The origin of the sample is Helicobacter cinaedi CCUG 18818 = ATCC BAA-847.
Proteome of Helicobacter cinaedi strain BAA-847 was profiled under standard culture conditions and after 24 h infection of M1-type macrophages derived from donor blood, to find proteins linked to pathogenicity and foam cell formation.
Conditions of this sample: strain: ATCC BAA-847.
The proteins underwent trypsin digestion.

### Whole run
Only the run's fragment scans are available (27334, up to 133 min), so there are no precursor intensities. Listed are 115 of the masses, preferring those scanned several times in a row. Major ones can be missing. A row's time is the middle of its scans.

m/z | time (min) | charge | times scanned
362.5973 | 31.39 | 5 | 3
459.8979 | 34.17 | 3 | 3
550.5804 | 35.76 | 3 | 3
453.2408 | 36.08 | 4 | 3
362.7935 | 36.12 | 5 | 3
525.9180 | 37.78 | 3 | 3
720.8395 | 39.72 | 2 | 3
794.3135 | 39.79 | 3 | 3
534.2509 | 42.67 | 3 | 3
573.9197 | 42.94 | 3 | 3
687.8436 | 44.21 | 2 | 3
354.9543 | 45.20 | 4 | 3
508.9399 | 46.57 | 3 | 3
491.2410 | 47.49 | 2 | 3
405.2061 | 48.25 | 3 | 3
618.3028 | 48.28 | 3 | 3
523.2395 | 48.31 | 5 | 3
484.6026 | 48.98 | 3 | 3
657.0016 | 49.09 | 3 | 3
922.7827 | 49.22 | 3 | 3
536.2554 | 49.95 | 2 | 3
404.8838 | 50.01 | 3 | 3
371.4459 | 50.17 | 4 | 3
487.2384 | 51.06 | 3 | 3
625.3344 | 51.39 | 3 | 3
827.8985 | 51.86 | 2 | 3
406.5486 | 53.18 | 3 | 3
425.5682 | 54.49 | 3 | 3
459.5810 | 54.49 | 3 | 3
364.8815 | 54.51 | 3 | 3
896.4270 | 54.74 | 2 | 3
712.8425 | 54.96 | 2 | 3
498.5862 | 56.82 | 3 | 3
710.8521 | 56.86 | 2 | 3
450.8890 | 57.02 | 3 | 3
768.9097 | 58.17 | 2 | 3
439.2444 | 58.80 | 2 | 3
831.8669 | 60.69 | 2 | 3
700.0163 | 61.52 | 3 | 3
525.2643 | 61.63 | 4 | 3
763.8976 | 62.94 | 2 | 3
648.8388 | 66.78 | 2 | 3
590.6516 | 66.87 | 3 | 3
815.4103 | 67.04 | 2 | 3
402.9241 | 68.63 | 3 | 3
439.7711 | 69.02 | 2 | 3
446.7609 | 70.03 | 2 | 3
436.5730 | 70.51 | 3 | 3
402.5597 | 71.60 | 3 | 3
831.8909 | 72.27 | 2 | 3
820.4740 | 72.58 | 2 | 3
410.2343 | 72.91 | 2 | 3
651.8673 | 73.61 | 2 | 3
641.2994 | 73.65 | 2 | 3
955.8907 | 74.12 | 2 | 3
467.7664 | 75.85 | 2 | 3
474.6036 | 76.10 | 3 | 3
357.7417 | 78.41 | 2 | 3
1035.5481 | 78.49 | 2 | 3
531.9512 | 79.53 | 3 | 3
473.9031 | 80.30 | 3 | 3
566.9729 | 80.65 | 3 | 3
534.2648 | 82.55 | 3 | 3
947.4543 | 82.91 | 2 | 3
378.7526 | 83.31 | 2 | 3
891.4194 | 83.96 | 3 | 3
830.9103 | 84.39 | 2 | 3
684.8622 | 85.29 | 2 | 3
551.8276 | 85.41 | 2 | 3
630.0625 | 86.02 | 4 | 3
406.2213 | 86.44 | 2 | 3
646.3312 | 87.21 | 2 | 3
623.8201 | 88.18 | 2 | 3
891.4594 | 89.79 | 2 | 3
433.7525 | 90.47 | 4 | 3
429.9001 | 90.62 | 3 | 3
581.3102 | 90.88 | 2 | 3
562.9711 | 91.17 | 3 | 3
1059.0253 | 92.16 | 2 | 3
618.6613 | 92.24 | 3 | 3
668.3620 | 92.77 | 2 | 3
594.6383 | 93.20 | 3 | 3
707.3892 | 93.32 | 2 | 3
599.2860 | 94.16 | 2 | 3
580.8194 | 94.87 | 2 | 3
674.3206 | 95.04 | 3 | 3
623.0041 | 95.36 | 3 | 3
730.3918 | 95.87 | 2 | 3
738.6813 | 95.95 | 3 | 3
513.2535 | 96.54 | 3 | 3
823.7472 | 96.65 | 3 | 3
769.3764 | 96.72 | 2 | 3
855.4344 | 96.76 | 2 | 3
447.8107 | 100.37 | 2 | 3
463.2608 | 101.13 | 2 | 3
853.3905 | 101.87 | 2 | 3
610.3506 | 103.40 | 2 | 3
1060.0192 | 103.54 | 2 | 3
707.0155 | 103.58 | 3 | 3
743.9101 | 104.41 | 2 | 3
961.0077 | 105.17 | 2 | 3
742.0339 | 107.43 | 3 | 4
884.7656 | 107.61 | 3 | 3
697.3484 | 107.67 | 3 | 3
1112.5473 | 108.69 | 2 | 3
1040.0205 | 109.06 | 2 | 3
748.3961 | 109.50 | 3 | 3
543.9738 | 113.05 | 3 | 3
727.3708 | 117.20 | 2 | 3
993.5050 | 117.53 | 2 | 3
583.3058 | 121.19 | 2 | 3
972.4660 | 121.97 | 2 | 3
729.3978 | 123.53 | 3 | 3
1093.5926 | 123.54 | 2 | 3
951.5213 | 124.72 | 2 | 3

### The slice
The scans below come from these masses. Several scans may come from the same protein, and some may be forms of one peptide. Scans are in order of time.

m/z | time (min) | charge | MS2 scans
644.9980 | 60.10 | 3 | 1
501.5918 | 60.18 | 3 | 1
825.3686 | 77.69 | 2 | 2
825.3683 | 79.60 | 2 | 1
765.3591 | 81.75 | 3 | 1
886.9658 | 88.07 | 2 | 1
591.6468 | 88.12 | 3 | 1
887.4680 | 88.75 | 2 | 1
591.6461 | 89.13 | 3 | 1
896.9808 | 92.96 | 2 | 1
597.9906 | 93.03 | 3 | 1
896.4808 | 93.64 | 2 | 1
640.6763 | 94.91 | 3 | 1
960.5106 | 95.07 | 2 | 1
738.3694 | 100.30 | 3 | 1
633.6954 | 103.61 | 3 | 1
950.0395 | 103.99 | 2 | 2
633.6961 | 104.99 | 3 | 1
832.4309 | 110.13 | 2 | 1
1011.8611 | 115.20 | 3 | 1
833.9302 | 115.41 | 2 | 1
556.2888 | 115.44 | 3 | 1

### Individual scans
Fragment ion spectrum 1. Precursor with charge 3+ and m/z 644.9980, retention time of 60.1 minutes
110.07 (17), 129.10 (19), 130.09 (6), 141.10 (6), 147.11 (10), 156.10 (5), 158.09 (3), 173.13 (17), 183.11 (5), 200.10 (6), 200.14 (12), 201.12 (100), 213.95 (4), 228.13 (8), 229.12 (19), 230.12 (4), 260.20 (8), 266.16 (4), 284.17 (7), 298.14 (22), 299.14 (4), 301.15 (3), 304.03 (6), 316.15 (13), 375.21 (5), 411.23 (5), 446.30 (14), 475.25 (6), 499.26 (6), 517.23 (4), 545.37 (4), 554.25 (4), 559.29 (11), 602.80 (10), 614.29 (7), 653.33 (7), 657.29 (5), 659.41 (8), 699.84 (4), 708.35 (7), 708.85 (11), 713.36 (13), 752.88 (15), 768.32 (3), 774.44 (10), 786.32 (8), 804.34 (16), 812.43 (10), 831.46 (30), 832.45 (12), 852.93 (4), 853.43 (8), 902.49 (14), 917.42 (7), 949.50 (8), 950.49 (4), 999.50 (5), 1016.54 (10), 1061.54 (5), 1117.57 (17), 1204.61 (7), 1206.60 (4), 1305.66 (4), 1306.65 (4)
Fragment assignments: 110.07 imm. H, 129.10 y1-H2O, 130.09 y1-NH3, 147.11 y1, 200.10 int AQ, 201.12 a2, 229.12 b2, 230.12 int QT, 266.16 y2-H2O, 284.17 y2, 298.14 b3-H2O, 299.14 y5-NH3++, 301.15 int AQT, 316.15 b3, 411.23 b4-H2O, 475.25 y8++, 499.26 y4, 559.29 y10++, 602.80 y11++, 614.29 y5, 653.33 y12++, 708.35 y13-H2O++, 708.85 b14-H2O++, 713.36 y6, 752.88 y14++, 812.43 y7, 852.93 y16++, 853.43 y16++ isotope, 949.50 y8, 1117.57 y10, 1204.61 y11, 1305.66 y12
Peptide matches:
  DISLAQTSPAHVVDNTHK - confident, 99%
Protein: Inner membrane protein (HCBAA847_2231, A0AAI8QH84)

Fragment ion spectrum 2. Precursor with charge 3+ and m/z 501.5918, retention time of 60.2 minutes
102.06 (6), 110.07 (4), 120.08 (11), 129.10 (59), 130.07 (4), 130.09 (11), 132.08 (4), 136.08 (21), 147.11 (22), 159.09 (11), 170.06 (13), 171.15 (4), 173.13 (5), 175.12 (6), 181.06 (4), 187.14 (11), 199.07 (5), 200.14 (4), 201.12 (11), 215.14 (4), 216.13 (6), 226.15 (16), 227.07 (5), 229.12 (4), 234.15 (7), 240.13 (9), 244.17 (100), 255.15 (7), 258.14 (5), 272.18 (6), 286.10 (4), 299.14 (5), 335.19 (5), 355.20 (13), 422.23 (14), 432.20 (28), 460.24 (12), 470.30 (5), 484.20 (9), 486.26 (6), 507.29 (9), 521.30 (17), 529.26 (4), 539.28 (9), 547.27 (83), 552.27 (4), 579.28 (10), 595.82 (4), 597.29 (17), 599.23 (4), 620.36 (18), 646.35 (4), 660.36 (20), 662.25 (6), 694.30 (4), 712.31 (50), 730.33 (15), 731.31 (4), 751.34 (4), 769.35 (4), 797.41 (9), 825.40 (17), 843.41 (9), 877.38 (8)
Fragment assignments: 102.06 a1, 129.10 y1-H2O, 130.09 y1-NH3, 147.11 y1, 173.13 int IS-CO, 201.12 int IS, 226.15 y2-H2O, 227.07 b2-H2O, 229.12 int ID, 240.13 int EK-H2O, 244.17 y2, 258.14 int EK, 355.20 y3-H2O, 460.24 y4, 470.30 int KIDI, 484.20 b4-H2O, 486.26 int DEKI, 529.26 y5-H2O, 547.27 y5, 597.29 b5-H2O, 660.36 y6, 712.31 b6-H2O, 730.33 b6, 825.40 b7-H2O, 843.41 b7
Peptide matches:
  EDEKIDIISSEPK - confident, 99%
Protein: Inner membrane protein (HCBAA847_2231, A0AAI8QH84)

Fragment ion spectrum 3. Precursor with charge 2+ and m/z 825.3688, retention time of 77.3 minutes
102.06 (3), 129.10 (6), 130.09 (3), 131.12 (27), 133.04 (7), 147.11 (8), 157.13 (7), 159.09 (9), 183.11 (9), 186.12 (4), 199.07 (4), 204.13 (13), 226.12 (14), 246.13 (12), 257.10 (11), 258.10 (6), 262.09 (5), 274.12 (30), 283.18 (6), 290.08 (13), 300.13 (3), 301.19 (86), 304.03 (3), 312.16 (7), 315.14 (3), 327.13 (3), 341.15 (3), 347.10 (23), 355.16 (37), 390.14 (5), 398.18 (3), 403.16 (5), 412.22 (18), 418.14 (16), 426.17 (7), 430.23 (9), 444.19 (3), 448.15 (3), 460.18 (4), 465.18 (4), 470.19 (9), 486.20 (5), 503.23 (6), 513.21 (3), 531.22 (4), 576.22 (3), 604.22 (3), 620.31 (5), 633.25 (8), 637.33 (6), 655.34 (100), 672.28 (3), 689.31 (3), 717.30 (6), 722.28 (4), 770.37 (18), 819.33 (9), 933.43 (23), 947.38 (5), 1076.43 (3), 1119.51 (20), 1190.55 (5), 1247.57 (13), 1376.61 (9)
Fragment assignments: 102.06 imm. E, 129.10 y1-H2O, 130.09 y1-NH3, 133.04 imm. C(cam), 147.11 y1, 159.09 imm. W, 186.12 y2-H2O, 204.13 y2, 226.12 int PQ, 246.13 a2, 262.09 int C[Carbamidomethyl]E-CO, 274.12 b2, 283.18 y3-H2O, 290.08 int C[Carbamidomethyl]E, 301.19 y3, 315.14 int GAW, 341.15 int DPQ, 347.10 int C[Carbamidomethyl]EG, 355.16 int PQE, 403.16 b3, 412.22 y4-H2O, 418.14 int C[Carbamidomethyl]EGA, 430.23 y4, 444.19 int EGAW, 460.18 b4, 465.18 int WYD, 470.19 int DPQE, 503.23 a5, 513.21 b5-H2O, 531.22 b5, 637.33 y6-H2O, 655.34 y6, 689.31 a6, 717.30 b6, 770.37 y7, 933.43 y8, 1119.51 y9, 1190.55 y10, 1247.57 y11, 1376.61 y12
Peptide matches:
  LC[Carbamidomethyl]EGAWYDPQEPGK - confident, 99%
Protein: Biotin sulfoxide reductase (bisC, A0AAI8MPH3)

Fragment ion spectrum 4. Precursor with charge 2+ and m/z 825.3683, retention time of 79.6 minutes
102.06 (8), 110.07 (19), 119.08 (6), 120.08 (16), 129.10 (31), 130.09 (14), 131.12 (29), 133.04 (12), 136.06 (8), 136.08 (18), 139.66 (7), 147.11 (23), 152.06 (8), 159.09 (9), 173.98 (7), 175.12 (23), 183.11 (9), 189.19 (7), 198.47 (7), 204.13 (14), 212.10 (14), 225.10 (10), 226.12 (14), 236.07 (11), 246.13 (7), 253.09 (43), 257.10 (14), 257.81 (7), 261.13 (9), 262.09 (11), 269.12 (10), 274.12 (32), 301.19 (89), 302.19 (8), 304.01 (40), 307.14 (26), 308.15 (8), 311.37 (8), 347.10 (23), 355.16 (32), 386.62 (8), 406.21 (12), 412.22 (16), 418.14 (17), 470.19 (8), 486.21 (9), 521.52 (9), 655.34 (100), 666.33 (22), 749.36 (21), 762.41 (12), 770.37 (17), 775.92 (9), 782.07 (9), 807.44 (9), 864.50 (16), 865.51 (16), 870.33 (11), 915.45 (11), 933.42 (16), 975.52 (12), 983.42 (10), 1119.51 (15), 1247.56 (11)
The same precursor as scan 3, but 2 min later. Recurring here: that scan's y1, y2, y3, y6, y7, y8, y9 and y11.
Fragment assignments: 102.06 imm. E, 129.10 y1-H2O, 130.09 y1-NH3, 133.04 imm. C(cam), 136.08 imm. Y, 147.11 y1, 159.09 imm. W, 204.13 y2, 246.13 a2, 274.12 b2, 301.19 y3, 347.10 int C[Carbamidomethyl]EG, 355.16 int PQE, 412.22 y4-H2O, 418.14 int C[Carbamidomethyl]EGA, 470.19 int DPQE, 655.34 y6, 770.37 y7, 933.42 y8, 1119.51 y9, 1247.56 y11
Peptide matches:
  LC[Carbamidomethyl]EGAWYDPQEPGK - confident, 99%
Protein: Biotin sulfoxide reductase (bisC, A0AAI8MPH3)

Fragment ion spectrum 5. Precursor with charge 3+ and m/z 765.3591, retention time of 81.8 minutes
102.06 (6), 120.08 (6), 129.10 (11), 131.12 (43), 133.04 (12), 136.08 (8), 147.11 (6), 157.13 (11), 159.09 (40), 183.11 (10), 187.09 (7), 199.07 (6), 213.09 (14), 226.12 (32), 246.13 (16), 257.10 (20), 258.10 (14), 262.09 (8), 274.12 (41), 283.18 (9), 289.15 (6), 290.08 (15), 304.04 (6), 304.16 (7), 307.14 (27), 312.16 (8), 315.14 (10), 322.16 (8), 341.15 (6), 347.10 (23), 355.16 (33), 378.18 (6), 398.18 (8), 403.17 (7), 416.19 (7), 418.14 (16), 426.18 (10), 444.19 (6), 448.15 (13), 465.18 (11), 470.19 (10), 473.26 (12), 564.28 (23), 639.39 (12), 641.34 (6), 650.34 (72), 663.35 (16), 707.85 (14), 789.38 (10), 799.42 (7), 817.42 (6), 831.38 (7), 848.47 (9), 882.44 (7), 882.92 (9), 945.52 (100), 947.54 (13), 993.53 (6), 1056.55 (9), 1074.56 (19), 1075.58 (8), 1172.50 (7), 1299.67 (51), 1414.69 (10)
Relative to scan 3, the neutral mass is about 644.33 Da heavier. Shared peaks include that scan's b2, b3 and y1. Shifted by that mass: scan 3's y2 to 848.47 (y8 here), y3 to 945.52 (y9 here), y4 to 1074.56 (y10 here), y6 to 1299.67 (y12 here), y7 to 1414.69 (y13 here).
Fragment assignments: 102.06 imm. E, 129.10 y1-H2O, 133.04 imm. C(cam), 136.08 imm. Y, 147.11 y1, 159.09 imm. W, 213.09 int DP, 226.12 int PQ, 246.13 a2, 262.09 int C[Carbamidomethyl]E-CO, 274.12 b2, 283.18 int PGK, 290.08 int C[Carbamidomethyl]E, 307.14 y2, 315.14 int GAW, 341.15 int DPQ, 347.10 int C[Carbamidomethyl]EG, 355.16 int PQE, 403.17 b3, 418.14 int C[Carbamidomethyl]EGA, 465.18 int WYD, 470.19 int DPQE, 473.26 y9++, 564.28 y5, 641.34 y12-H2O++, 650.34 y12++, 663.35 y6, 707.85 y13++, 789.38 y14++, 848.47 y8, 945.52 y9, 1056.55 y10-H2O, 1074.56 y10, 1299.67 y12, 1414.69 y13
Peptide matches:
  LC[Carbamidomethyl]EGAWYDPQEPGKVGSIC[Carbamidomethyl]K - confident, 99%
Protein: Biotin sulfoxide reductase (bisC, A0AAI8MPH3)

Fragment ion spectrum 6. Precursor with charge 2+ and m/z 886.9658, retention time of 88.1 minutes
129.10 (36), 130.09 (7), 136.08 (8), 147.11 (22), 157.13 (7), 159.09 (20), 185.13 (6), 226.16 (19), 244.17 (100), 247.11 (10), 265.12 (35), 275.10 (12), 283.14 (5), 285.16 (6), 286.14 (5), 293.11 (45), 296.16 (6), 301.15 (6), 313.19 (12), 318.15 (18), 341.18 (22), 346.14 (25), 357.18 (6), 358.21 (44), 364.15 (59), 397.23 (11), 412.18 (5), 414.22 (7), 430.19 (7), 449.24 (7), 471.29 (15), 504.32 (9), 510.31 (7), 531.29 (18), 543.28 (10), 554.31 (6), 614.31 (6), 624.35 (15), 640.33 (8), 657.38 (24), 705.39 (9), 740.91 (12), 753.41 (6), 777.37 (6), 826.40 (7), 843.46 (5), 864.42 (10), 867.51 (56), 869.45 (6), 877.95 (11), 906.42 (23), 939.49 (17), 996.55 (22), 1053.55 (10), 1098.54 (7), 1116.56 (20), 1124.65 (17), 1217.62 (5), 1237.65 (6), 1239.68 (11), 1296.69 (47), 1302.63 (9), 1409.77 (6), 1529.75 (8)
Fragment assignments: 129.10 y1-H2O, 130.09 y1-NH3, 136.08 imm. Y, 147.11 y1, 157.13 int AI-CO, 159.09 imm. W, 185.13 int AI, 226.16 y2-H2O, 244.17 y2, 265.12 a2, 275.10 b2-H2O, 286.14 int IGD, 293.11 b2, 301.15 int GDK, 341.18 y3-NH3, 346.14 b3-H2O, 357.18 int AIGD, 358.21 y3, 364.15 b3, 397.23 int PIW, 430.19 int GDKE, 471.29 y4, 510.31 int PIWI, 554.31 y9-NH3++, 624.35 int PIWIN, 657.38 y5, 705.39 y12++, 740.91 y13++, 777.37 b7, 867.51 y7, 877.95 parent-H2O++, 906.42 b8, 996.55 y8, 1098.54 b10-H2O, 1116.56 b10, 1124.65 y9, 1239.68 y10, 1296.69 y11, 1302.63 b11, 1409.77 y12, 1529.75 b13
Peptide matches:
  EYAIGDKEPIWINPK - confident, 99%
Protein: Biotin sulfoxide reductase (bisC, A0AAI8MPH3)

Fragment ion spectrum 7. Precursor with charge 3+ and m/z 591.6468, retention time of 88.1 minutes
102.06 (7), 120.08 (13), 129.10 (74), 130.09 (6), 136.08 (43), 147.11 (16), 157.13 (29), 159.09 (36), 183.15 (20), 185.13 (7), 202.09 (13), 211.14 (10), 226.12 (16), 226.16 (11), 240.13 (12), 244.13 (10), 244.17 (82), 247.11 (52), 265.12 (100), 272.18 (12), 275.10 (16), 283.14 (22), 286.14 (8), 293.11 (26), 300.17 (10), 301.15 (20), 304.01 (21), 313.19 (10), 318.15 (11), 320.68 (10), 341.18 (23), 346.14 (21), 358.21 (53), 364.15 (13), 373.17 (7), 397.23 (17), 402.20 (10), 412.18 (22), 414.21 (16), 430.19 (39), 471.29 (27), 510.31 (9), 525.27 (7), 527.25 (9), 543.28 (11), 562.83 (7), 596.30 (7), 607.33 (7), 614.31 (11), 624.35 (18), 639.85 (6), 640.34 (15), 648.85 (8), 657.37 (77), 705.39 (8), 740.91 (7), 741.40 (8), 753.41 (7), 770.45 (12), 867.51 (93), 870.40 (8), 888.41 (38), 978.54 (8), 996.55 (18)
The same neutral mass as scan 6, at another charge and at about the same time. The peaks in common include scan 6's y2, y3, y4, y5, y7, y8, y12++ and y13++.
Fragment assignments: 102.06 a1, 129.10 y1-H2O, 130.09 y1-NH3, 136.08 imm. Y, 147.11 y1, 157.13 int AI-CO, 159.09 imm. W, 183.15 int PI-CO, 185.13 int AI, 211.14 int PI, 226.16 y2-H2O, 244.13 int DK, 244.17 y2, 265.12 a2, 272.18 int IW-CO, 275.10 b2-H2O, 286.14 int IGD, 293.11 b2, 300.17 int IW, 301.15 int GDK, 320.68 y5-NH3++, 341.18 y3-NH3, 346.14 b3-H2O, 358.21 y3, 364.15 b3, 373.17 int DKE, 414.21 int WIN, 430.19 int GDKE, 471.29 y4, 510.31 int PIWI, 562.83 y9++, 624.35 int PIWIN, 639.85 y11-H2O++, 640.34 y5-NH3, 648.85 y11++, 657.37 y5, 705.39 y12++, 740.91 y13++, 741.40 y13++ isotope, 770.45 y6, 867.51 y7, 888.41 b8-H2O, 978.54 y8-H2O, 996.55 y8
Peptide matches:
  EYAIGDKEPIWINPK - confident, 99%
Protein: Biotin sulfoxide reductase (bisC, A0AAI8MPH3)

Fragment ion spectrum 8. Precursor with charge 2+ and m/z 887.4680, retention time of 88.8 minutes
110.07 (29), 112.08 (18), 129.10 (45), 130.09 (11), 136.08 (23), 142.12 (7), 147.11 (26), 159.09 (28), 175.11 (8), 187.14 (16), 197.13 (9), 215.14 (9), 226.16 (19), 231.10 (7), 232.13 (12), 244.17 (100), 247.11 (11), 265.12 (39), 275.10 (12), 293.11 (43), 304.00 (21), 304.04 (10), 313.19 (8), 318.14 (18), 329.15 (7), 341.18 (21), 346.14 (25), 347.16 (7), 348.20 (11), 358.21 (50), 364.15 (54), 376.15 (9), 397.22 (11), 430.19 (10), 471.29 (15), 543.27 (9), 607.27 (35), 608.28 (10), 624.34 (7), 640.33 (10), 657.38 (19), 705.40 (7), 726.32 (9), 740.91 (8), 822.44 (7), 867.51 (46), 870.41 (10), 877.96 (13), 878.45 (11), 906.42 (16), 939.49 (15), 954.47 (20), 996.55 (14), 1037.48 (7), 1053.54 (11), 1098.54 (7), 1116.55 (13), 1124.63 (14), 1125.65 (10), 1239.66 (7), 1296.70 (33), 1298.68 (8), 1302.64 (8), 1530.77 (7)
Fragment assignments: 129.10 y1-H2O, 130.09 y1-NH3, 136.08 imm. Y, 147.11 y1, 159.09 imm. W, 226.16 y2-H2O, 244.17 y2, 265.12 a2, 275.10 b2-H2O, 293.11 b2, 341.18 y3-NH3, 346.14 b3-H2O, 358.21 y3, 364.15 b3, 397.22 int PIW, 430.19 int GDKE, 471.29 y4, 640.33 y5-NH3, 657.38 y5, 705.40 y12++, 740.91 y13++, 822.44 y14++, 867.51 y7, 877.96 parent-H2O++, 878.45 parent-NH3++, 906.42 b8, 996.55 y8, 1098.54 b10-H2O, 1116.55 b10, 1124.63 y9, 1239.66 y10, 1296.70 y11, 1302.64 b11
Peptide matches:
  EYAIGDKEPIWINPK with an M+1 precursor - confident, 99%
Protein: Biotin sulfoxide reductase (bisC, A0AAI8MPH3)

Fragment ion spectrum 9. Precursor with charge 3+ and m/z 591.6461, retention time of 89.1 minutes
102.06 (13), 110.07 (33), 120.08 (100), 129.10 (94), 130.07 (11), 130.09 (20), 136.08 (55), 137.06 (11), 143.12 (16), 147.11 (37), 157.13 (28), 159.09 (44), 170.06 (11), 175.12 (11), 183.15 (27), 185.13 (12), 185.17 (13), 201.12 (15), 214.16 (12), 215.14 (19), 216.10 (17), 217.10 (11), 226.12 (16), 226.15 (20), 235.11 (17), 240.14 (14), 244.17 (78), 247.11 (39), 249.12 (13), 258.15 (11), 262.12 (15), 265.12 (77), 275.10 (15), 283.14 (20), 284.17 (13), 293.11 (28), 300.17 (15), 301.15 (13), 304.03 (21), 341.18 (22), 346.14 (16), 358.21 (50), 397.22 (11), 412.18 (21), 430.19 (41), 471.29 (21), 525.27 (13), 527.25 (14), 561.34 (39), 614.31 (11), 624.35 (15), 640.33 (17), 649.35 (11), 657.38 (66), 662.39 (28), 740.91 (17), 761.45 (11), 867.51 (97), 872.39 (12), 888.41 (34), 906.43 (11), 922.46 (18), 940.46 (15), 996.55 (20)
Same neutral mass as scan 6, in a different charge state. Recurring here: that scan's y1, y2, y3, y4, y5, y7, y8 and y13++.
Fragment assignments: 102.06 a1, 129.10 y1-H2O, 130.09 y1-NH3, 136.08 imm. Y, 147.11 y1, 157.13 int AI-CO, 159.09 imm. W, 185.13 int AI, 226.15 y2-H2O, 235.11 int YA, 240.14 int KE-H2O, 244.17 y2, 258.15 int KE, 265.12 a2, 275.10 b2-H2O, 293.11 b2, 300.17 int IW, 301.15 int GDK, 341.18 y3-NH3, 346.14 b3-H2O, 358.21 y3, 397.22 int PIW, 430.19 int GDKE, 471.29 y4, 624.35 int PIWIN, 657.38 y5, 740.91 y13++, 867.51 y7, 888.41 b8-H2O, 996.55 y8
Peptide matches:
  EYAIGDKEPIWINPK - confident, 99%
Protein: Biotin sulfoxide reductase (bisC, A0AAI8MPH3)

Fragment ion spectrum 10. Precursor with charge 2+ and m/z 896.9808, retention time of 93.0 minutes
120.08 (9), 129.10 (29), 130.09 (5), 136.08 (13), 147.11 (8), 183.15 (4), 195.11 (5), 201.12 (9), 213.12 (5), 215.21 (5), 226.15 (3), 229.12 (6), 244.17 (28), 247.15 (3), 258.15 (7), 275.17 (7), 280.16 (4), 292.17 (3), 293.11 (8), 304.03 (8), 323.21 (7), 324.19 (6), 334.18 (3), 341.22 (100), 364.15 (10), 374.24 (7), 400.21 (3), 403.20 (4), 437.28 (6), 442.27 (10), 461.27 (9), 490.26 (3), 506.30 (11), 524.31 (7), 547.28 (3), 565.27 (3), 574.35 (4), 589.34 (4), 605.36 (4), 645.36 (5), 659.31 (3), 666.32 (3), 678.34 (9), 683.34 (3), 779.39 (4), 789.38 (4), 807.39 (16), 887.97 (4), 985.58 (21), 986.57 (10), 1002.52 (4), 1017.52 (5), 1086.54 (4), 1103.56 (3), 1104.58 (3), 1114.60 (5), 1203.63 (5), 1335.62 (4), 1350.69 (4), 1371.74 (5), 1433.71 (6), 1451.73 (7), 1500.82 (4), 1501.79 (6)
Fragment assignments: 120.08 imm. F, 129.10 y1-H2O, 130.09 y1-NH3, 136.08 imm. Y, 147.11 y1, 195.11 int PP, 201.12 int SL, 226.15 y2-H2O, 244.17 y2, 247.15 int VF, 258.15 int GSL, 292.17 b2, 293.11 int YE, 323.21 y3-H2O, 324.19 y3-NH3, 334.18 int SVF, 341.22 y3, 403.20 b3-H2O, 442.27 y4, 565.27 b5, 589.34 y5, 645.36 int PISVFT, 678.34 b6, 789.38 b7-H2O, 807.39 b7, 887.97 parent-NH3++, 985.58 y9, 1017.52 b9, 1086.54 b10-H2O, 1104.58 b10, 1114.60 y10, 1203.63 b11, 1350.69 b12, 1371.74 y13, 1433.71 b13-H2O, 1451.73 b13, 1500.82 y14
Peptide matches:
  KYEGSLEPISVFTPPK with an M+1 precursor - confident, 99%
Protein: Biotin sulfoxide reductase (bisC, A0AAI8MPH3)

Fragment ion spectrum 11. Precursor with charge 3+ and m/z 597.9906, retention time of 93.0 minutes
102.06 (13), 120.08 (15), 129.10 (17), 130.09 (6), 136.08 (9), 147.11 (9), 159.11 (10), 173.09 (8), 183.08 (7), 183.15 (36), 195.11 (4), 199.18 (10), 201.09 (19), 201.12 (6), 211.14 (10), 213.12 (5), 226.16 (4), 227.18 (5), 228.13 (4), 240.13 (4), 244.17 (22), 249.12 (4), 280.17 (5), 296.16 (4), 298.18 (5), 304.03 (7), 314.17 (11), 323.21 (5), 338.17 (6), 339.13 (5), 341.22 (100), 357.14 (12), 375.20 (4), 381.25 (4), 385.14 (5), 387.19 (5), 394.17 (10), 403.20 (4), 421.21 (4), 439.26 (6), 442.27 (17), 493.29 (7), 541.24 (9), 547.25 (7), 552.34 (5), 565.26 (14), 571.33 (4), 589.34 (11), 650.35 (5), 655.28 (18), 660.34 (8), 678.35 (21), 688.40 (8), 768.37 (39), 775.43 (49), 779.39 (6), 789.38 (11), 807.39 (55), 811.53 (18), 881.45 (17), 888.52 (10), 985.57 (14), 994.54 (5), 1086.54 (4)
Fragment assignments: 102.06 imm. E, 120.08 imm. F, 129.10 y1-H2O, 130.09 y1-NH3, 136.08 imm. Y, 147.11 y1, 183.15 int PI-CO, 195.11 int PP, 201.12 int SL, 211.14 int PI, 213.12 y4-NH3++, 226.16 y2-H2O, 244.17 y2, 249.12 int FT, 280.17 int PIS-H2O, 296.16 int TPP, 298.18 int PIS, 323.21 y3-H2O, 341.22 y3, 387.19 int EGSL, 403.20 b3-H2O, 421.21 b3, 442.27 y4, 493.29 y9++, 547.25 b5-H2O, 565.26 b5, 571.33 y5-H2O, 589.34 y5, 650.35 a6, 660.34 b6-H2O, 678.35 b6, 688.40 y6, 775.43 y7, 789.38 b7-H2O, 807.39 b7, 888.52 y8, 985.57 y9, 1086.54 b10-H2O
Peptide matches:
  KYEGSLEPISVFTPPK - confident, 99%
Protein: Biotin sulfoxide reductase (bisC, A0AAI8MPH3)

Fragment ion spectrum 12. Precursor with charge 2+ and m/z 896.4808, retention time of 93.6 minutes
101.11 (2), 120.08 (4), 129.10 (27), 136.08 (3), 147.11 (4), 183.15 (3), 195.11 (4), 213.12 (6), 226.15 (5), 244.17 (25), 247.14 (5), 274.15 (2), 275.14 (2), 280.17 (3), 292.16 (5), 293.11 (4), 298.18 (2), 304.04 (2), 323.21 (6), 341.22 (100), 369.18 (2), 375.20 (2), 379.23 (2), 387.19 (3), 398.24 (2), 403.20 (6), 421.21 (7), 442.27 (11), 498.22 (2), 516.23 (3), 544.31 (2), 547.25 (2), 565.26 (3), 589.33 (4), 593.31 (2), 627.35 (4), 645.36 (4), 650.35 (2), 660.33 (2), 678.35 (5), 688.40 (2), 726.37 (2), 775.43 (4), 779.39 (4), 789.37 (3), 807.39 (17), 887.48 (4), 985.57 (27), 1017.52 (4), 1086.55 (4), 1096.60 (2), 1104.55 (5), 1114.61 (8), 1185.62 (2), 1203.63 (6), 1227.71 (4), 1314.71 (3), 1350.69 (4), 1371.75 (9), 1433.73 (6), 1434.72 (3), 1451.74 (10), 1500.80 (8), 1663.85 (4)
The same neutral mass as scan 11, in a different charge state. Recurring here: scan 11's y1, y2, y3, y4, y5, y6, y7 and y9.
Fragment assignments: 101.11 a1, 120.08 imm. F, 129.10 y1-H2O, 136.08 imm. Y, 147.11 y1, 195.11 int PP, 226.15 y2-H2O, 244.17 y2, 247.14 int VF, 274.15 b2-H2O, 275.14 b2-NH3, 280.17 int PIS-H2O, 292.16 b2, 293.11 int YE, 298.18 int PIS, 323.21 y3-H2O, 341.22 y3, 387.19 int EGSL, 403.20 b3-H2O, 421.21 b3, 442.27 y4, 547.25 b5-H2O, 565.26 b5, 589.33 y5, 593.31 b11-H2O++, 645.36 int PISVFT, 650.35 a6, 660.33 b6-H2O, 678.35 b6, 688.40 y6, 726.37 b13++, 775.43 y7, 789.37 b7-H2O, 807.39 b7, 887.48 parent-H2O++, 985.57 y9, 1017.52 b9, 1086.55 b10-H2O, 1096.60 y10-H2O, 1104.55 b10, 1114.61 y10, 1185.62 b11-H2O, 1203.63 b11, 1227.71 y11, 1350.69 b12, 1371.75 y13, 1433.73 b13-H2O, 1434.72 b13-NH3, 1451.74 b13, 1500.80 y14, 1663.85 y15
Peptide matches:
  KYEGSLEPISVFTPPK - confident, 99%
Protein: Biotin sulfoxide reductase (bisC, A0AAI8MPH3)

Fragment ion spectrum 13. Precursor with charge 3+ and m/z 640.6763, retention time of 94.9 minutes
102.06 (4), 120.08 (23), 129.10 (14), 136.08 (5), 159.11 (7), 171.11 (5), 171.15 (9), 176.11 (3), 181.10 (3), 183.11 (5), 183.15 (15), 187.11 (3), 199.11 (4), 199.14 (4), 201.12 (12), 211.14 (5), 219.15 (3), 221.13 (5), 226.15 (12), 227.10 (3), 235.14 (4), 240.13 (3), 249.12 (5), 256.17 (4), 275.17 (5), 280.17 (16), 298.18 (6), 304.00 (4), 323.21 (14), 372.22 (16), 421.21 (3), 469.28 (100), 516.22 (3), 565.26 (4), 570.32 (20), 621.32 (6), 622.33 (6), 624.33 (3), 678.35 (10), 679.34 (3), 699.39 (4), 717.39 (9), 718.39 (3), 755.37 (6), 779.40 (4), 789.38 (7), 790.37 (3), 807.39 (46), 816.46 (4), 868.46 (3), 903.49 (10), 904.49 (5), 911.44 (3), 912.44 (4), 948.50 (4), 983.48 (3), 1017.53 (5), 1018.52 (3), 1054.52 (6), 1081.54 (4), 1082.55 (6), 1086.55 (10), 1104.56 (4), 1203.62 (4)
Compared with scan 11, the neutral mass is about 128.06 Da heavier. Recurring here: scan 11's b3, b5, b6 and b7. Shifted by that mass: that scan's y1 to 275.17 (y3 here), y2 to 372.22 (y4 here), y3 to 469.28 (y5 here), y4 to 570.32 (y6 here), y5 to 717.39 (y7 here).
Fragment assignments: 102.06 imm. E, 120.08 imm. F, 136.08 imm. Y, 159.11 int SV-CO, 171.11 int TP-CO, 181.10 int TP-H2O, 183.11 int SL-H2O, 183.15 int PI-CO, 187.11 int SV, 199.11 int TP, 201.12 int SL, 211.14 int PI, 221.13 int FT-CO, 226.15 int PK, 227.10 int EP, 235.14 y5++, 249.12 int FT, 275.17 y3, 280.17 int PIS-H2O, 298.18 int PIS, 323.21 int PPK, 372.22 y4, 421.21 b3, 469.28 y5, 565.26 b5, 570.32 y6, 678.35 b6, 699.39 y7-H2O, 717.39 y7, 789.38 b7-H2O, 807.39 b7, 816.46 y8, 903.49 y9, 1017.53 b9, 1086.55 b10-H2O, 1104.56 b10, 1203.62 b11
Peptide matches:
  KYEGSLEPISVFTPPKGA - confident, 99%
Protein: Biotin sulfoxide reductase (bisC, A0AAI8MPH3)

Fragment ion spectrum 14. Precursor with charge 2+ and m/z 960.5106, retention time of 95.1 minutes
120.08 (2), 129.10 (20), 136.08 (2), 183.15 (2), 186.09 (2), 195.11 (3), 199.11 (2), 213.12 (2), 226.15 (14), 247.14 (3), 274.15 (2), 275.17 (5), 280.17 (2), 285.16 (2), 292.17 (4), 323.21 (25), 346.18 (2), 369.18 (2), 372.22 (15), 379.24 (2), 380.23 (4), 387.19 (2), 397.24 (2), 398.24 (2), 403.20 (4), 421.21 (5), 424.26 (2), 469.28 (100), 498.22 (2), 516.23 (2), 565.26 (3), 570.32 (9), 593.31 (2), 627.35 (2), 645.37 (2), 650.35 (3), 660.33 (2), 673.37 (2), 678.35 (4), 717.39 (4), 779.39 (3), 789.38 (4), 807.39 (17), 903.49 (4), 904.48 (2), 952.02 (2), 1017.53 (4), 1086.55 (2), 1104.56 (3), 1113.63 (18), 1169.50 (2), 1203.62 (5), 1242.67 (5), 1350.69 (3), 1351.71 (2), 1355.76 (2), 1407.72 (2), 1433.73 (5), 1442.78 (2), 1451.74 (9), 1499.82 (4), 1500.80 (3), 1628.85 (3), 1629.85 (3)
The same neutral mass as scan 13, in a different charge state and at about the same time. The peaks in common include that scan's b10, b11, y3, y4, y5, y6, y7 and y9.
Fragment assignments: 120.08 imm. F, 136.08 imm. Y, 195.11 int PP, 199.11 int TP, 226.15 int PK, 247.14 int VF, 274.15 b2-H2O, 275.17 y3, 292.17 b2, 323.21 int PPK, 372.22 y4, 380.23 int PPKG, 387.19 int EGSL, 397.24 int PISV, 403.20 b3-H2O, 421.21 b3, 424.26 int TPPK, 469.28 y5, 565.26 b5, 570.32 y6, 593.31 b11-H2O++, 645.37 int PISVFT, 650.35 a6, 660.33 b6-H2O, 678.35 b6, 717.39 y7, 779.39 a7, 789.38 b7-H2O, 807.39 b7, 903.49 y9, 1017.53 b9, 1086.55 b10-H2O, 1104.56 b10, 1113.63 y11, 1203.62 b11, 1242.67 y12, 1350.69 b12, 1355.76 y13, 1433.73 b13-H2O, 1442.78 y14, 1451.74 b13, 1499.82 y15, 1628.85 y16, 1629.85 y16 isotope
Peptide matches:
  KYEGSLEPISVFTPPKGA - confident, 99%
Protein: Biotin sulfoxide reductase (bisC, A0AAI8MPH3)

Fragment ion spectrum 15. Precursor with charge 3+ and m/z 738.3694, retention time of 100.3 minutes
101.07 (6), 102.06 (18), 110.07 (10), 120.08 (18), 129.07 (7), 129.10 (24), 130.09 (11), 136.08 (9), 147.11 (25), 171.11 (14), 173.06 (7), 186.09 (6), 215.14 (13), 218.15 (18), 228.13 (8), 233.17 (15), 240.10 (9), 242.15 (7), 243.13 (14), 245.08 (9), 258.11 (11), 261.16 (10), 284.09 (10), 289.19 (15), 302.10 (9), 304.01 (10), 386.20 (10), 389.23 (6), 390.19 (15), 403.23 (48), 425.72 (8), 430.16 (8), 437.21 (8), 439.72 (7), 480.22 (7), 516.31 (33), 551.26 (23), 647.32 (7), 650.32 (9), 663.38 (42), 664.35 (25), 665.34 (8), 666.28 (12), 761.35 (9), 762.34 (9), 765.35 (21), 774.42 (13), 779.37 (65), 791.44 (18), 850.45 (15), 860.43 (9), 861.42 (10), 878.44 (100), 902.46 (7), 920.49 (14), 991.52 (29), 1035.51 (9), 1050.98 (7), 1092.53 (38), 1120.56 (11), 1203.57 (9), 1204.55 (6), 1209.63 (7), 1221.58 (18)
Fragment assignments: no ion series assigned
Peptide matches: unknown

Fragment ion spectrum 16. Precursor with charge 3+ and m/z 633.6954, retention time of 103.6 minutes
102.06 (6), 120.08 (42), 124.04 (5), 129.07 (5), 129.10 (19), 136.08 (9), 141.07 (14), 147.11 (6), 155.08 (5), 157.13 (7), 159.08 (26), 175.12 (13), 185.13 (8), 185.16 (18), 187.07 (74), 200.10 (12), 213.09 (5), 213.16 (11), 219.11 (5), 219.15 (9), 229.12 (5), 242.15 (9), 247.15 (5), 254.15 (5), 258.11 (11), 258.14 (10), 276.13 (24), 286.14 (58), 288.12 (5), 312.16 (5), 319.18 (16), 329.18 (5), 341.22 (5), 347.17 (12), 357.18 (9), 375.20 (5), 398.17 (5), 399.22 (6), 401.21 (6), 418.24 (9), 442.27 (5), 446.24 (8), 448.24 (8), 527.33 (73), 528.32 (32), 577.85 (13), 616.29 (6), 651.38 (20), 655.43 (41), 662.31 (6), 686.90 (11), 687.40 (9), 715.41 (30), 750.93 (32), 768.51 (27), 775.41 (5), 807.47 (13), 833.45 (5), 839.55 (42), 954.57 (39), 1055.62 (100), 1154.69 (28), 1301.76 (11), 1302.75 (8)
Fragment assignments: 102.06 imm. E, 120.08 imm. F, 129.07 int AG, 155.08 int PG, 157.13 int LA-CO, 159.08 a2, 175.12 y1, 185.13 int LA, 185.16 int VL-CO, 187.07 b2, 200.10 int AGA, 213.16 int VL, 219.11 int AF, 219.15 int FV-CO, 229.12 int EV, 242.15 int LAG, 247.15 int FV, 254.15 int PGV, 276.13 int GAF, 286.14 b3, 288.12 int TDA, 341.22 int VLAG, 375.20 int GAFV, 399.22 b4, 527.33 y5, 577.85 y11++, 651.38 y12++, 655.43 y6, 686.90 y13++, 715.41 y14++, 750.93 y15++, 768.51 y7, 807.47 y16++, 839.55 y8, 954.57 y9, 1055.62 y10, 1154.69 y11, 1301.76 y12
Peptide matches:
  GEVLAGAFVTDAIKPGVVR - confident, 99%
Protein: Biotin sulfoxide reductase (bisC, A0AAI8MPH3)

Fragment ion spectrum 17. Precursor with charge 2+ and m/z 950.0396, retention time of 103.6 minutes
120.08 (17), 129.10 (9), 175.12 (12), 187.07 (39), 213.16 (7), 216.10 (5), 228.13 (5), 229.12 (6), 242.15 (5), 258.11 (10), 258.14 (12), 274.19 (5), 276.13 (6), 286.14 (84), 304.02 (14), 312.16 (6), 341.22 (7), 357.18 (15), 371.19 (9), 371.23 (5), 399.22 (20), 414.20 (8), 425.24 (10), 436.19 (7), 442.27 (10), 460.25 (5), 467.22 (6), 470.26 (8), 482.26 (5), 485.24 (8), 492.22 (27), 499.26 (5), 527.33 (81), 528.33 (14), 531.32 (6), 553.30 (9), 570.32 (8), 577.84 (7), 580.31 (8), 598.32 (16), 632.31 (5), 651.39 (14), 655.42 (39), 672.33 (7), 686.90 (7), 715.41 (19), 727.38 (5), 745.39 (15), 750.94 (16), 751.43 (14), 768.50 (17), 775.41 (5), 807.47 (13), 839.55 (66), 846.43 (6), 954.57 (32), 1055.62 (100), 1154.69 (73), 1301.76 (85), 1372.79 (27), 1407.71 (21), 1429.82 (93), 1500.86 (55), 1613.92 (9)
Same neutral mass as scan 16, at another charge and at about the same time. Shared peaks include scan 16's y11, y11++, y12, y12++, y13++, y14++, y15++ and y16++.
Fragment assignments: 120.08 imm. F, 175.12 y1, 187.07 b2, 213.16 int VL, 229.12 int EV, 242.15 int LAG, 258.14 a3, 274.19 y2, 276.13 int GAF, 286.14 b3, 341.22 int VLAG, 399.22 b4, 442.27 a5, 470.26 b5, 527.33 y5, 570.32 a7, 577.84 y11++, 580.31 b7-H2O, 598.32 b7, 651.39 y12++, 655.42 y6, 686.90 y13++, 715.41 y14++, 727.38 b8-H2O, 745.39 b8, 750.94 y15++, 768.50 y7, 807.47 y16++, 839.55 y8, 954.57 y9, 1055.62 y10, 1154.69 y11, 1301.76 y12, 1372.79 y13, 1429.82 y14, 1500.86 y15, 1613.92 y16
Peptide matches:
  GEVLAGAFVTDAIKPGVVR - confident, 99%
Protein: Biotin sulfoxide reductase (bisC, A0AAI8MPH3)

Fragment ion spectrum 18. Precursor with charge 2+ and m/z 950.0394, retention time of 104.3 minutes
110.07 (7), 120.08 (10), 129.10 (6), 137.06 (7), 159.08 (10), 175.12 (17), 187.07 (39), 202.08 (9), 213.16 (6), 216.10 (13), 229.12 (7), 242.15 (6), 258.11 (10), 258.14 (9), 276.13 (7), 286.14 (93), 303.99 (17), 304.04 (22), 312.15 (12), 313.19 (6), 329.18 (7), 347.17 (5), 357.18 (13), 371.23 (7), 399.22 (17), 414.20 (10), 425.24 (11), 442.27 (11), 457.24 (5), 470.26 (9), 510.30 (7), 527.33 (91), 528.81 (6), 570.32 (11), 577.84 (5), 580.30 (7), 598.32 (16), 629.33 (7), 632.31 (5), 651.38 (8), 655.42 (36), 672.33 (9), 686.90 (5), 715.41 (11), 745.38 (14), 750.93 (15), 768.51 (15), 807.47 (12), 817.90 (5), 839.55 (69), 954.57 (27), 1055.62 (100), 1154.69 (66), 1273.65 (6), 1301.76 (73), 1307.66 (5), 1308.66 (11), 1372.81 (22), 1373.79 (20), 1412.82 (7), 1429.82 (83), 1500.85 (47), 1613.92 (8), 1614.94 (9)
The same neutral mass as scan 16, in a different charge state. Shared peaks include that scan's y11, y11++, y12, y12++, y13++, y14++, y15++ and y16++.
Fragment assignments: 120.08 imm. F, 159.08 a2, 175.12 y1, 187.07 b2, 213.16 int VL, 229.12 int EV, 242.15 int LAG, 258.14 a3, 276.13 int GAF, 286.14 b3, 313.19 int LAGA, 347.17 int AGAF, 399.22 b4, 442.27 a5, 470.26 b5, 510.30 y5-NH3, 527.33 y5, 570.32 a7, 577.84 y11++, 580.30 b7-H2O, 598.32 b7, 651.38 y12++, 655.42 y6, 686.90 y13++, 715.41 y14++, 745.38 b8, 750.93 y15++, 768.51 y7, 807.47 y16++, 839.55 y8, 954.57 y9, 1055.62 y10, 1154.69 y11, 1301.76 y12, 1372.81 y13, 1429.82 y14, 1500.85 y15, 1613.92 y16
Peptide matches:
  GEVLAGAFVTDAIKPGVVR - confident, 99%
Protein: Biotin sulfoxide reductase (bisC, A0AAI8MPH3)

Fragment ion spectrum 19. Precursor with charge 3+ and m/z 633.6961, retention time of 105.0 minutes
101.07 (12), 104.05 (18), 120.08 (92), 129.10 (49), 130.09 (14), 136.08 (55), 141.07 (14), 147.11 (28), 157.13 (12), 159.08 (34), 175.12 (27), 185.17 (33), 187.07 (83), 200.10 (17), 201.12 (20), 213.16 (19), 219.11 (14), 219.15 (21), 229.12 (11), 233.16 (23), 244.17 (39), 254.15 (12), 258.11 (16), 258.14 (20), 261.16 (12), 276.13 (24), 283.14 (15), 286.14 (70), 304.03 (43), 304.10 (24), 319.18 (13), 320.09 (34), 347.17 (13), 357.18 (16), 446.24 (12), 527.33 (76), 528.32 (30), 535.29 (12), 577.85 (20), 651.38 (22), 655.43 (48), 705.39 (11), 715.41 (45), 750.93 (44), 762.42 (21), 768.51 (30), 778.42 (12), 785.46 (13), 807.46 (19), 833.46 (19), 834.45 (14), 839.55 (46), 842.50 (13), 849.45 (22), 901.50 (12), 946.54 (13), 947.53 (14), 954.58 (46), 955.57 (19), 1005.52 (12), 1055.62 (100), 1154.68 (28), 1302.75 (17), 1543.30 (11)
The same neutral mass as scan 17, at another charge. Shared peaks include that scan's y9, y10, y11, y11++, y12++, y14++, y15++ and y16++.
Fragment assignments: 120.08 imm. F, 159.08 a2, 175.12 y1, 185.17 int VL-CO, 187.07 b2, 200.10 int AGA, 201.12 int VT, 213.16 int VL, 219.11 int AF, 229.12 int EV, 254.15 int PGV, 258.14 a3, 276.13 int GAF, 286.14 b3, 347.17 int AGAF, 527.33 y5, 577.85 y11++, 651.38 y12++, 655.43 y6, 715.41 y14++, 750.93 y15++, 768.51 y7, 807.46 y16++, 839.55 y8, 954.58 y9, 1055.62 y10, 1154.68 y11
Peptide matches:
  GEVLAGAFVTDAIKPGVVR - confident, 99%
Protein: Biotin sulfoxide reductase (bisC, A0AAI8MPH3)

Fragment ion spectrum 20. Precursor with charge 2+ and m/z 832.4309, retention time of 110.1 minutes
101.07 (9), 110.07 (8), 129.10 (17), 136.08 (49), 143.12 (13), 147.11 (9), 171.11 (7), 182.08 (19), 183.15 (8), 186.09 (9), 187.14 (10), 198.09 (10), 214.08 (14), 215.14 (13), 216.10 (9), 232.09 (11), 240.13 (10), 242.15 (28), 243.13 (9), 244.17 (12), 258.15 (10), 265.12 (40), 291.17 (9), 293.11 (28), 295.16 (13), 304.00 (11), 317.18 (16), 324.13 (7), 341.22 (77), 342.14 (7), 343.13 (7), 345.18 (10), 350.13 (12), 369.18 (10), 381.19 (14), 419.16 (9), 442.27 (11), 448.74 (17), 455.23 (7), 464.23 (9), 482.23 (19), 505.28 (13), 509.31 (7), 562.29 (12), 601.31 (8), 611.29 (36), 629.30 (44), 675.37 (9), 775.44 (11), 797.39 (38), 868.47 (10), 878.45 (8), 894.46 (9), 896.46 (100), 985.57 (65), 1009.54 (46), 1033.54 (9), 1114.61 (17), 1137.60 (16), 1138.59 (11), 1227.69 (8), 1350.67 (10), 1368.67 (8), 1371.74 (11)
Relative to scan 12, this peptide measures about 128.10 Da lighter. Shared peaks include that scan's y2, y3, y4, y7, y9, y10, y11 and y13. Moved by the same mass: that scan's b3 to 293.11 (b2 here).
Fragment assignments: 129.10 y1-H2O, 136.08 imm. Y, 147.11 y1, 240.13 int GSL-H2O, 244.17 y2, 258.15 int GSL, 265.12 a2, 293.11 b2, 341.22 y3, 350.13 b3, 419.16 b4-H2O, 442.27 y4, 775.44 y7, 985.57 y9, 1114.61 y10, 1227.69 y11, 1371.74 y13
Peptide matches:
  YEGSLEPISVFTPPK - confident, 99%
Protein: Biotin sulfoxide reductase (bisC, A0AAI8MPH3)

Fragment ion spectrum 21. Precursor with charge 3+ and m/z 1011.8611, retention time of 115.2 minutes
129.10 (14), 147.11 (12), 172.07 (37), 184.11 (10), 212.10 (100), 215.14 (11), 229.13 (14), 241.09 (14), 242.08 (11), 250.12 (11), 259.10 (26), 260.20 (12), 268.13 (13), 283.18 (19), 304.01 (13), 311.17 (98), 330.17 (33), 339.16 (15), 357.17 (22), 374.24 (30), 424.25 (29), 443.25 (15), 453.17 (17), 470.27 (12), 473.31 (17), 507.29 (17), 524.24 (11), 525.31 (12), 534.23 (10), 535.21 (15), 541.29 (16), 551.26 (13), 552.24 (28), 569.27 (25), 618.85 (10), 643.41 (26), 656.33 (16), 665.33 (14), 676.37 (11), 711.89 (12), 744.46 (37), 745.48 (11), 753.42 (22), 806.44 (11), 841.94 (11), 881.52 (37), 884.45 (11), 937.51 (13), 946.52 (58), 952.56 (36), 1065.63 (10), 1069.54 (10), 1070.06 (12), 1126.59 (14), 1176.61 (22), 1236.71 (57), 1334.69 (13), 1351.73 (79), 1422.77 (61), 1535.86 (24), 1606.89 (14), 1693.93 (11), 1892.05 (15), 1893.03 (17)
Fragment assignments: 129.10 y1-H2O, 147.11 y1, 172.07 b2, 184.11 int PN-CO, 212.10 int PN, 215.14 int LT, 241.09 b3-H2O, 242.08 b3-NH3, 259.10 b3, 260.20 y2, 311.17 int PNV, 330.17 int TLD, 357.17 int PTSA, 374.24 y3, 424.25 int PNVL, 453.17 b5-NH3, 473.31 y4, 541.29 int PTSALA, 551.26 b6-H2O, 552.24 b6-NH3, 569.27 b6, 618.85 y12++, 643.41 y6, 665.33 b7-NH3, 676.37 y13++, 711.89 y14++, 744.46 y7, 881.52 y8, 937.51 y19-H2O++, 946.52 y19++, 952.56 y9, 1069.54 y21++, 1176.61 y23++, 1236.71 y12, 1351.73 y13, 1422.77 y14, 1535.86 y15, 1606.89 y16, 1693.93 y17
Peptide matches:
  NGSPNVLTLDMPTSALAN[Deamidated]GNIAHTGLVNIK - confident, 99%
Protein: Biotin sulfoxide reductase (bisC, A0AAI8MPH3)

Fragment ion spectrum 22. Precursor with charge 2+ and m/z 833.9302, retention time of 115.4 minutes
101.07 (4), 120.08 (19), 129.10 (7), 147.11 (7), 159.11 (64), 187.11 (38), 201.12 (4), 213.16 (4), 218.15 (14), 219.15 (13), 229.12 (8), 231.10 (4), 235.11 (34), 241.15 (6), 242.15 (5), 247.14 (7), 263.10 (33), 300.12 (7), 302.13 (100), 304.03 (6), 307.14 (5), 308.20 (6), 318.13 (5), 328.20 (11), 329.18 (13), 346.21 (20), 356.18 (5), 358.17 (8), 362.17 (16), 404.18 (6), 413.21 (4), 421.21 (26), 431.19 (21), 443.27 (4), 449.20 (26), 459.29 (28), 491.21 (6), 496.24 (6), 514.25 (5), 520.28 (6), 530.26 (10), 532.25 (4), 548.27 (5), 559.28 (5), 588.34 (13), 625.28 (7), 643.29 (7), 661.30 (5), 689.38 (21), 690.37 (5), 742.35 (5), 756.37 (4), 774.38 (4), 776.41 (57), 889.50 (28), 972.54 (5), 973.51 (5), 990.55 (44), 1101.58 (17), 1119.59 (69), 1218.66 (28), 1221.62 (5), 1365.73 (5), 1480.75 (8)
Fragment assignments: 101.07 imm. Q, 120.08 imm. F, 129.10 y1-H2O, 147.11 y1, 159.11 a2, 187.11 b2, 201.12 y2-NH3, 218.15 y2, 219.15 int FV-CO, 229.12 int VE, 231.10 int ET, 235.11 int DF-CO, 242.15 int LQ, 247.14 int FV, 263.10 int DF, 300.12 int STE-H2O, 302.13 b3, 318.13 int STE, 328.20 y3-H2O, 329.18 y3-NH3, 346.21 y3, 362.17 int VDF, 421.21 a4, 431.19 b4-H2O, 449.20 b4, 459.29 y4, 491.21 int DFVE, 520.28 a5, 530.26 b5-H2O, 548.27 b5, 588.34 y5, 689.38 y6, 776.41 y7, 889.50 y8, 972.54 y9-H2O, 973.51 y9-NH3, 990.55 y9, 1101.58 y10-H2O, 1119.59 y10, 1218.66 y11, 1365.73 y12, 1480.75 y13
Peptide matches:
  SVDFVETLSTELQAK - confident, 99%
Protein: Inner membrane protein (HCBAA847_2231, A0AAI8QH84)

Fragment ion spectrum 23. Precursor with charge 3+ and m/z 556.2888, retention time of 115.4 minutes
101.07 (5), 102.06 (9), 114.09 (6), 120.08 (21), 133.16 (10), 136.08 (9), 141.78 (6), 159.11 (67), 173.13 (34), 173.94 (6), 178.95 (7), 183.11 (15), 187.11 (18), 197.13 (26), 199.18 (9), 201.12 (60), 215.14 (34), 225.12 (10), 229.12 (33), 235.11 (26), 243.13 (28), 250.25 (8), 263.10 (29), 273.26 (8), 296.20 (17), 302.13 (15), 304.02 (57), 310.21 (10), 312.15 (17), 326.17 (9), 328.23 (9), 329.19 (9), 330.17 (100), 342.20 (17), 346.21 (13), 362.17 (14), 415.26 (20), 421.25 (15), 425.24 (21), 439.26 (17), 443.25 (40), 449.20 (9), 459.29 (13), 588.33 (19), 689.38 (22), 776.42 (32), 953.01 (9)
The same neutral mass as scan 22, at another charge and at about the same time. Recurring here: that scan's b2, b3, b4, y3, y4, y5, y6 and y7.
Fragment assignments: 101.07 imm. Q, 102.06 imm. E, 120.08 imm. F, 159.11 a2, 187.11 b2, 201.12 y2-NH3, 302.13 b3, 312.15 int VET-H2O, 329.19 y3-NH3, 330.17 int VET, 346.21 y3, 362.17 int VDF, 443.25 int VETL, 449.20 b4, 459.29 y4, 588.33 y5, 689.38 y6, 776.42 y7
Peptide matches:
  SVDFVETLSTELQAK - confident, 99%
Protein: Inner membrane protein (HCBAA847_2231, A0AAI8QH84)

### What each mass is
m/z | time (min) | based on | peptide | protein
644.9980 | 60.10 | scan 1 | DISLAQTSPAHVVDNTHK | Inner membrane protein (A0AAI8QH84)
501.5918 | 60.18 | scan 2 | EDEKIDIISSEPK | Inner membrane protein (A0AAI8QH84)
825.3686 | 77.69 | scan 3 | LC[Carbamidomethyl]EGAWYDPQEPGK | bisC
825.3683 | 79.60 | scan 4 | LC[Carbamidomethyl]EGAWYDPQEPGK | bisC
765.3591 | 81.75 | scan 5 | LC[Carbamidomethyl]EGAWYDPQEPGKVGSIC[Carbamidomethyl]K | bisC
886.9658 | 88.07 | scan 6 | EYAIGDKEPIWINPK | bisC
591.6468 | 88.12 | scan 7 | EYAIGDKEPIWINPK | bisC
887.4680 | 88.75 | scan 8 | EYAIGDKEPIWINPK with an M+1 precursor | bisC
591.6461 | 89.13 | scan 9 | EYAIGDKEPIWINPK | bisC
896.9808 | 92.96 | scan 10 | KYEGSLEPISVFTPPK with an M+1 precursor | bisC
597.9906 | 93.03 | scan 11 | KYEGSLEPISVFTPPK | bisC
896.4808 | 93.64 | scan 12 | KYEGSLEPISVFTPPK | bisC
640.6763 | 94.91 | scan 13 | KYEGSLEPISVFTPPKGA | bisC
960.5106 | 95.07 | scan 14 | KYEGSLEPISVFTPPKGA | bisC
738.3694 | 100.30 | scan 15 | unknown | -
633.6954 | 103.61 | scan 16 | GEVLAGAFVTDAIKPGVVR | bisC
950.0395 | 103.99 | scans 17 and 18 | GEVLAGAFVTDAIKPGVVR | bisC
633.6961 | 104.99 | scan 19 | GEVLAGAFVTDAIKPGVVR | bisC
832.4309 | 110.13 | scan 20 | YEGSLEPISVFTPPK | bisC
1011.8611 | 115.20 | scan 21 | NGSPNVLTLDMPTSALAN[Deamidated]GNIAHTGLVNIK | bisC
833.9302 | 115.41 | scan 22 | SVDFVETLSTELQAK | Inner membrane protein (A0AAI8QH84)
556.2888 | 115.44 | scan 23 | SVDFVETLSTELQAK | Inner membrane protein (A0AAI8QH84)

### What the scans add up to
- Scans 1, 2, 22 and 23: 3 peptides of Inner membrane protein (HCBAA847_2231, A0AAI8QH84). These scans cover residues 14-31, 37-51 and 110-122 of its 215 residues.
- Scans 3, 4, 5, 6, 7, 8, 9, 10, 11, 12, 13, 14, 16, 17, 18, 19, 20 and 21: 8 peptides of Biotin sulfoxide reductase (bisC, A0AAI8MPH3). These scans cover residues 708-722 and 742-828 of its 828 residues.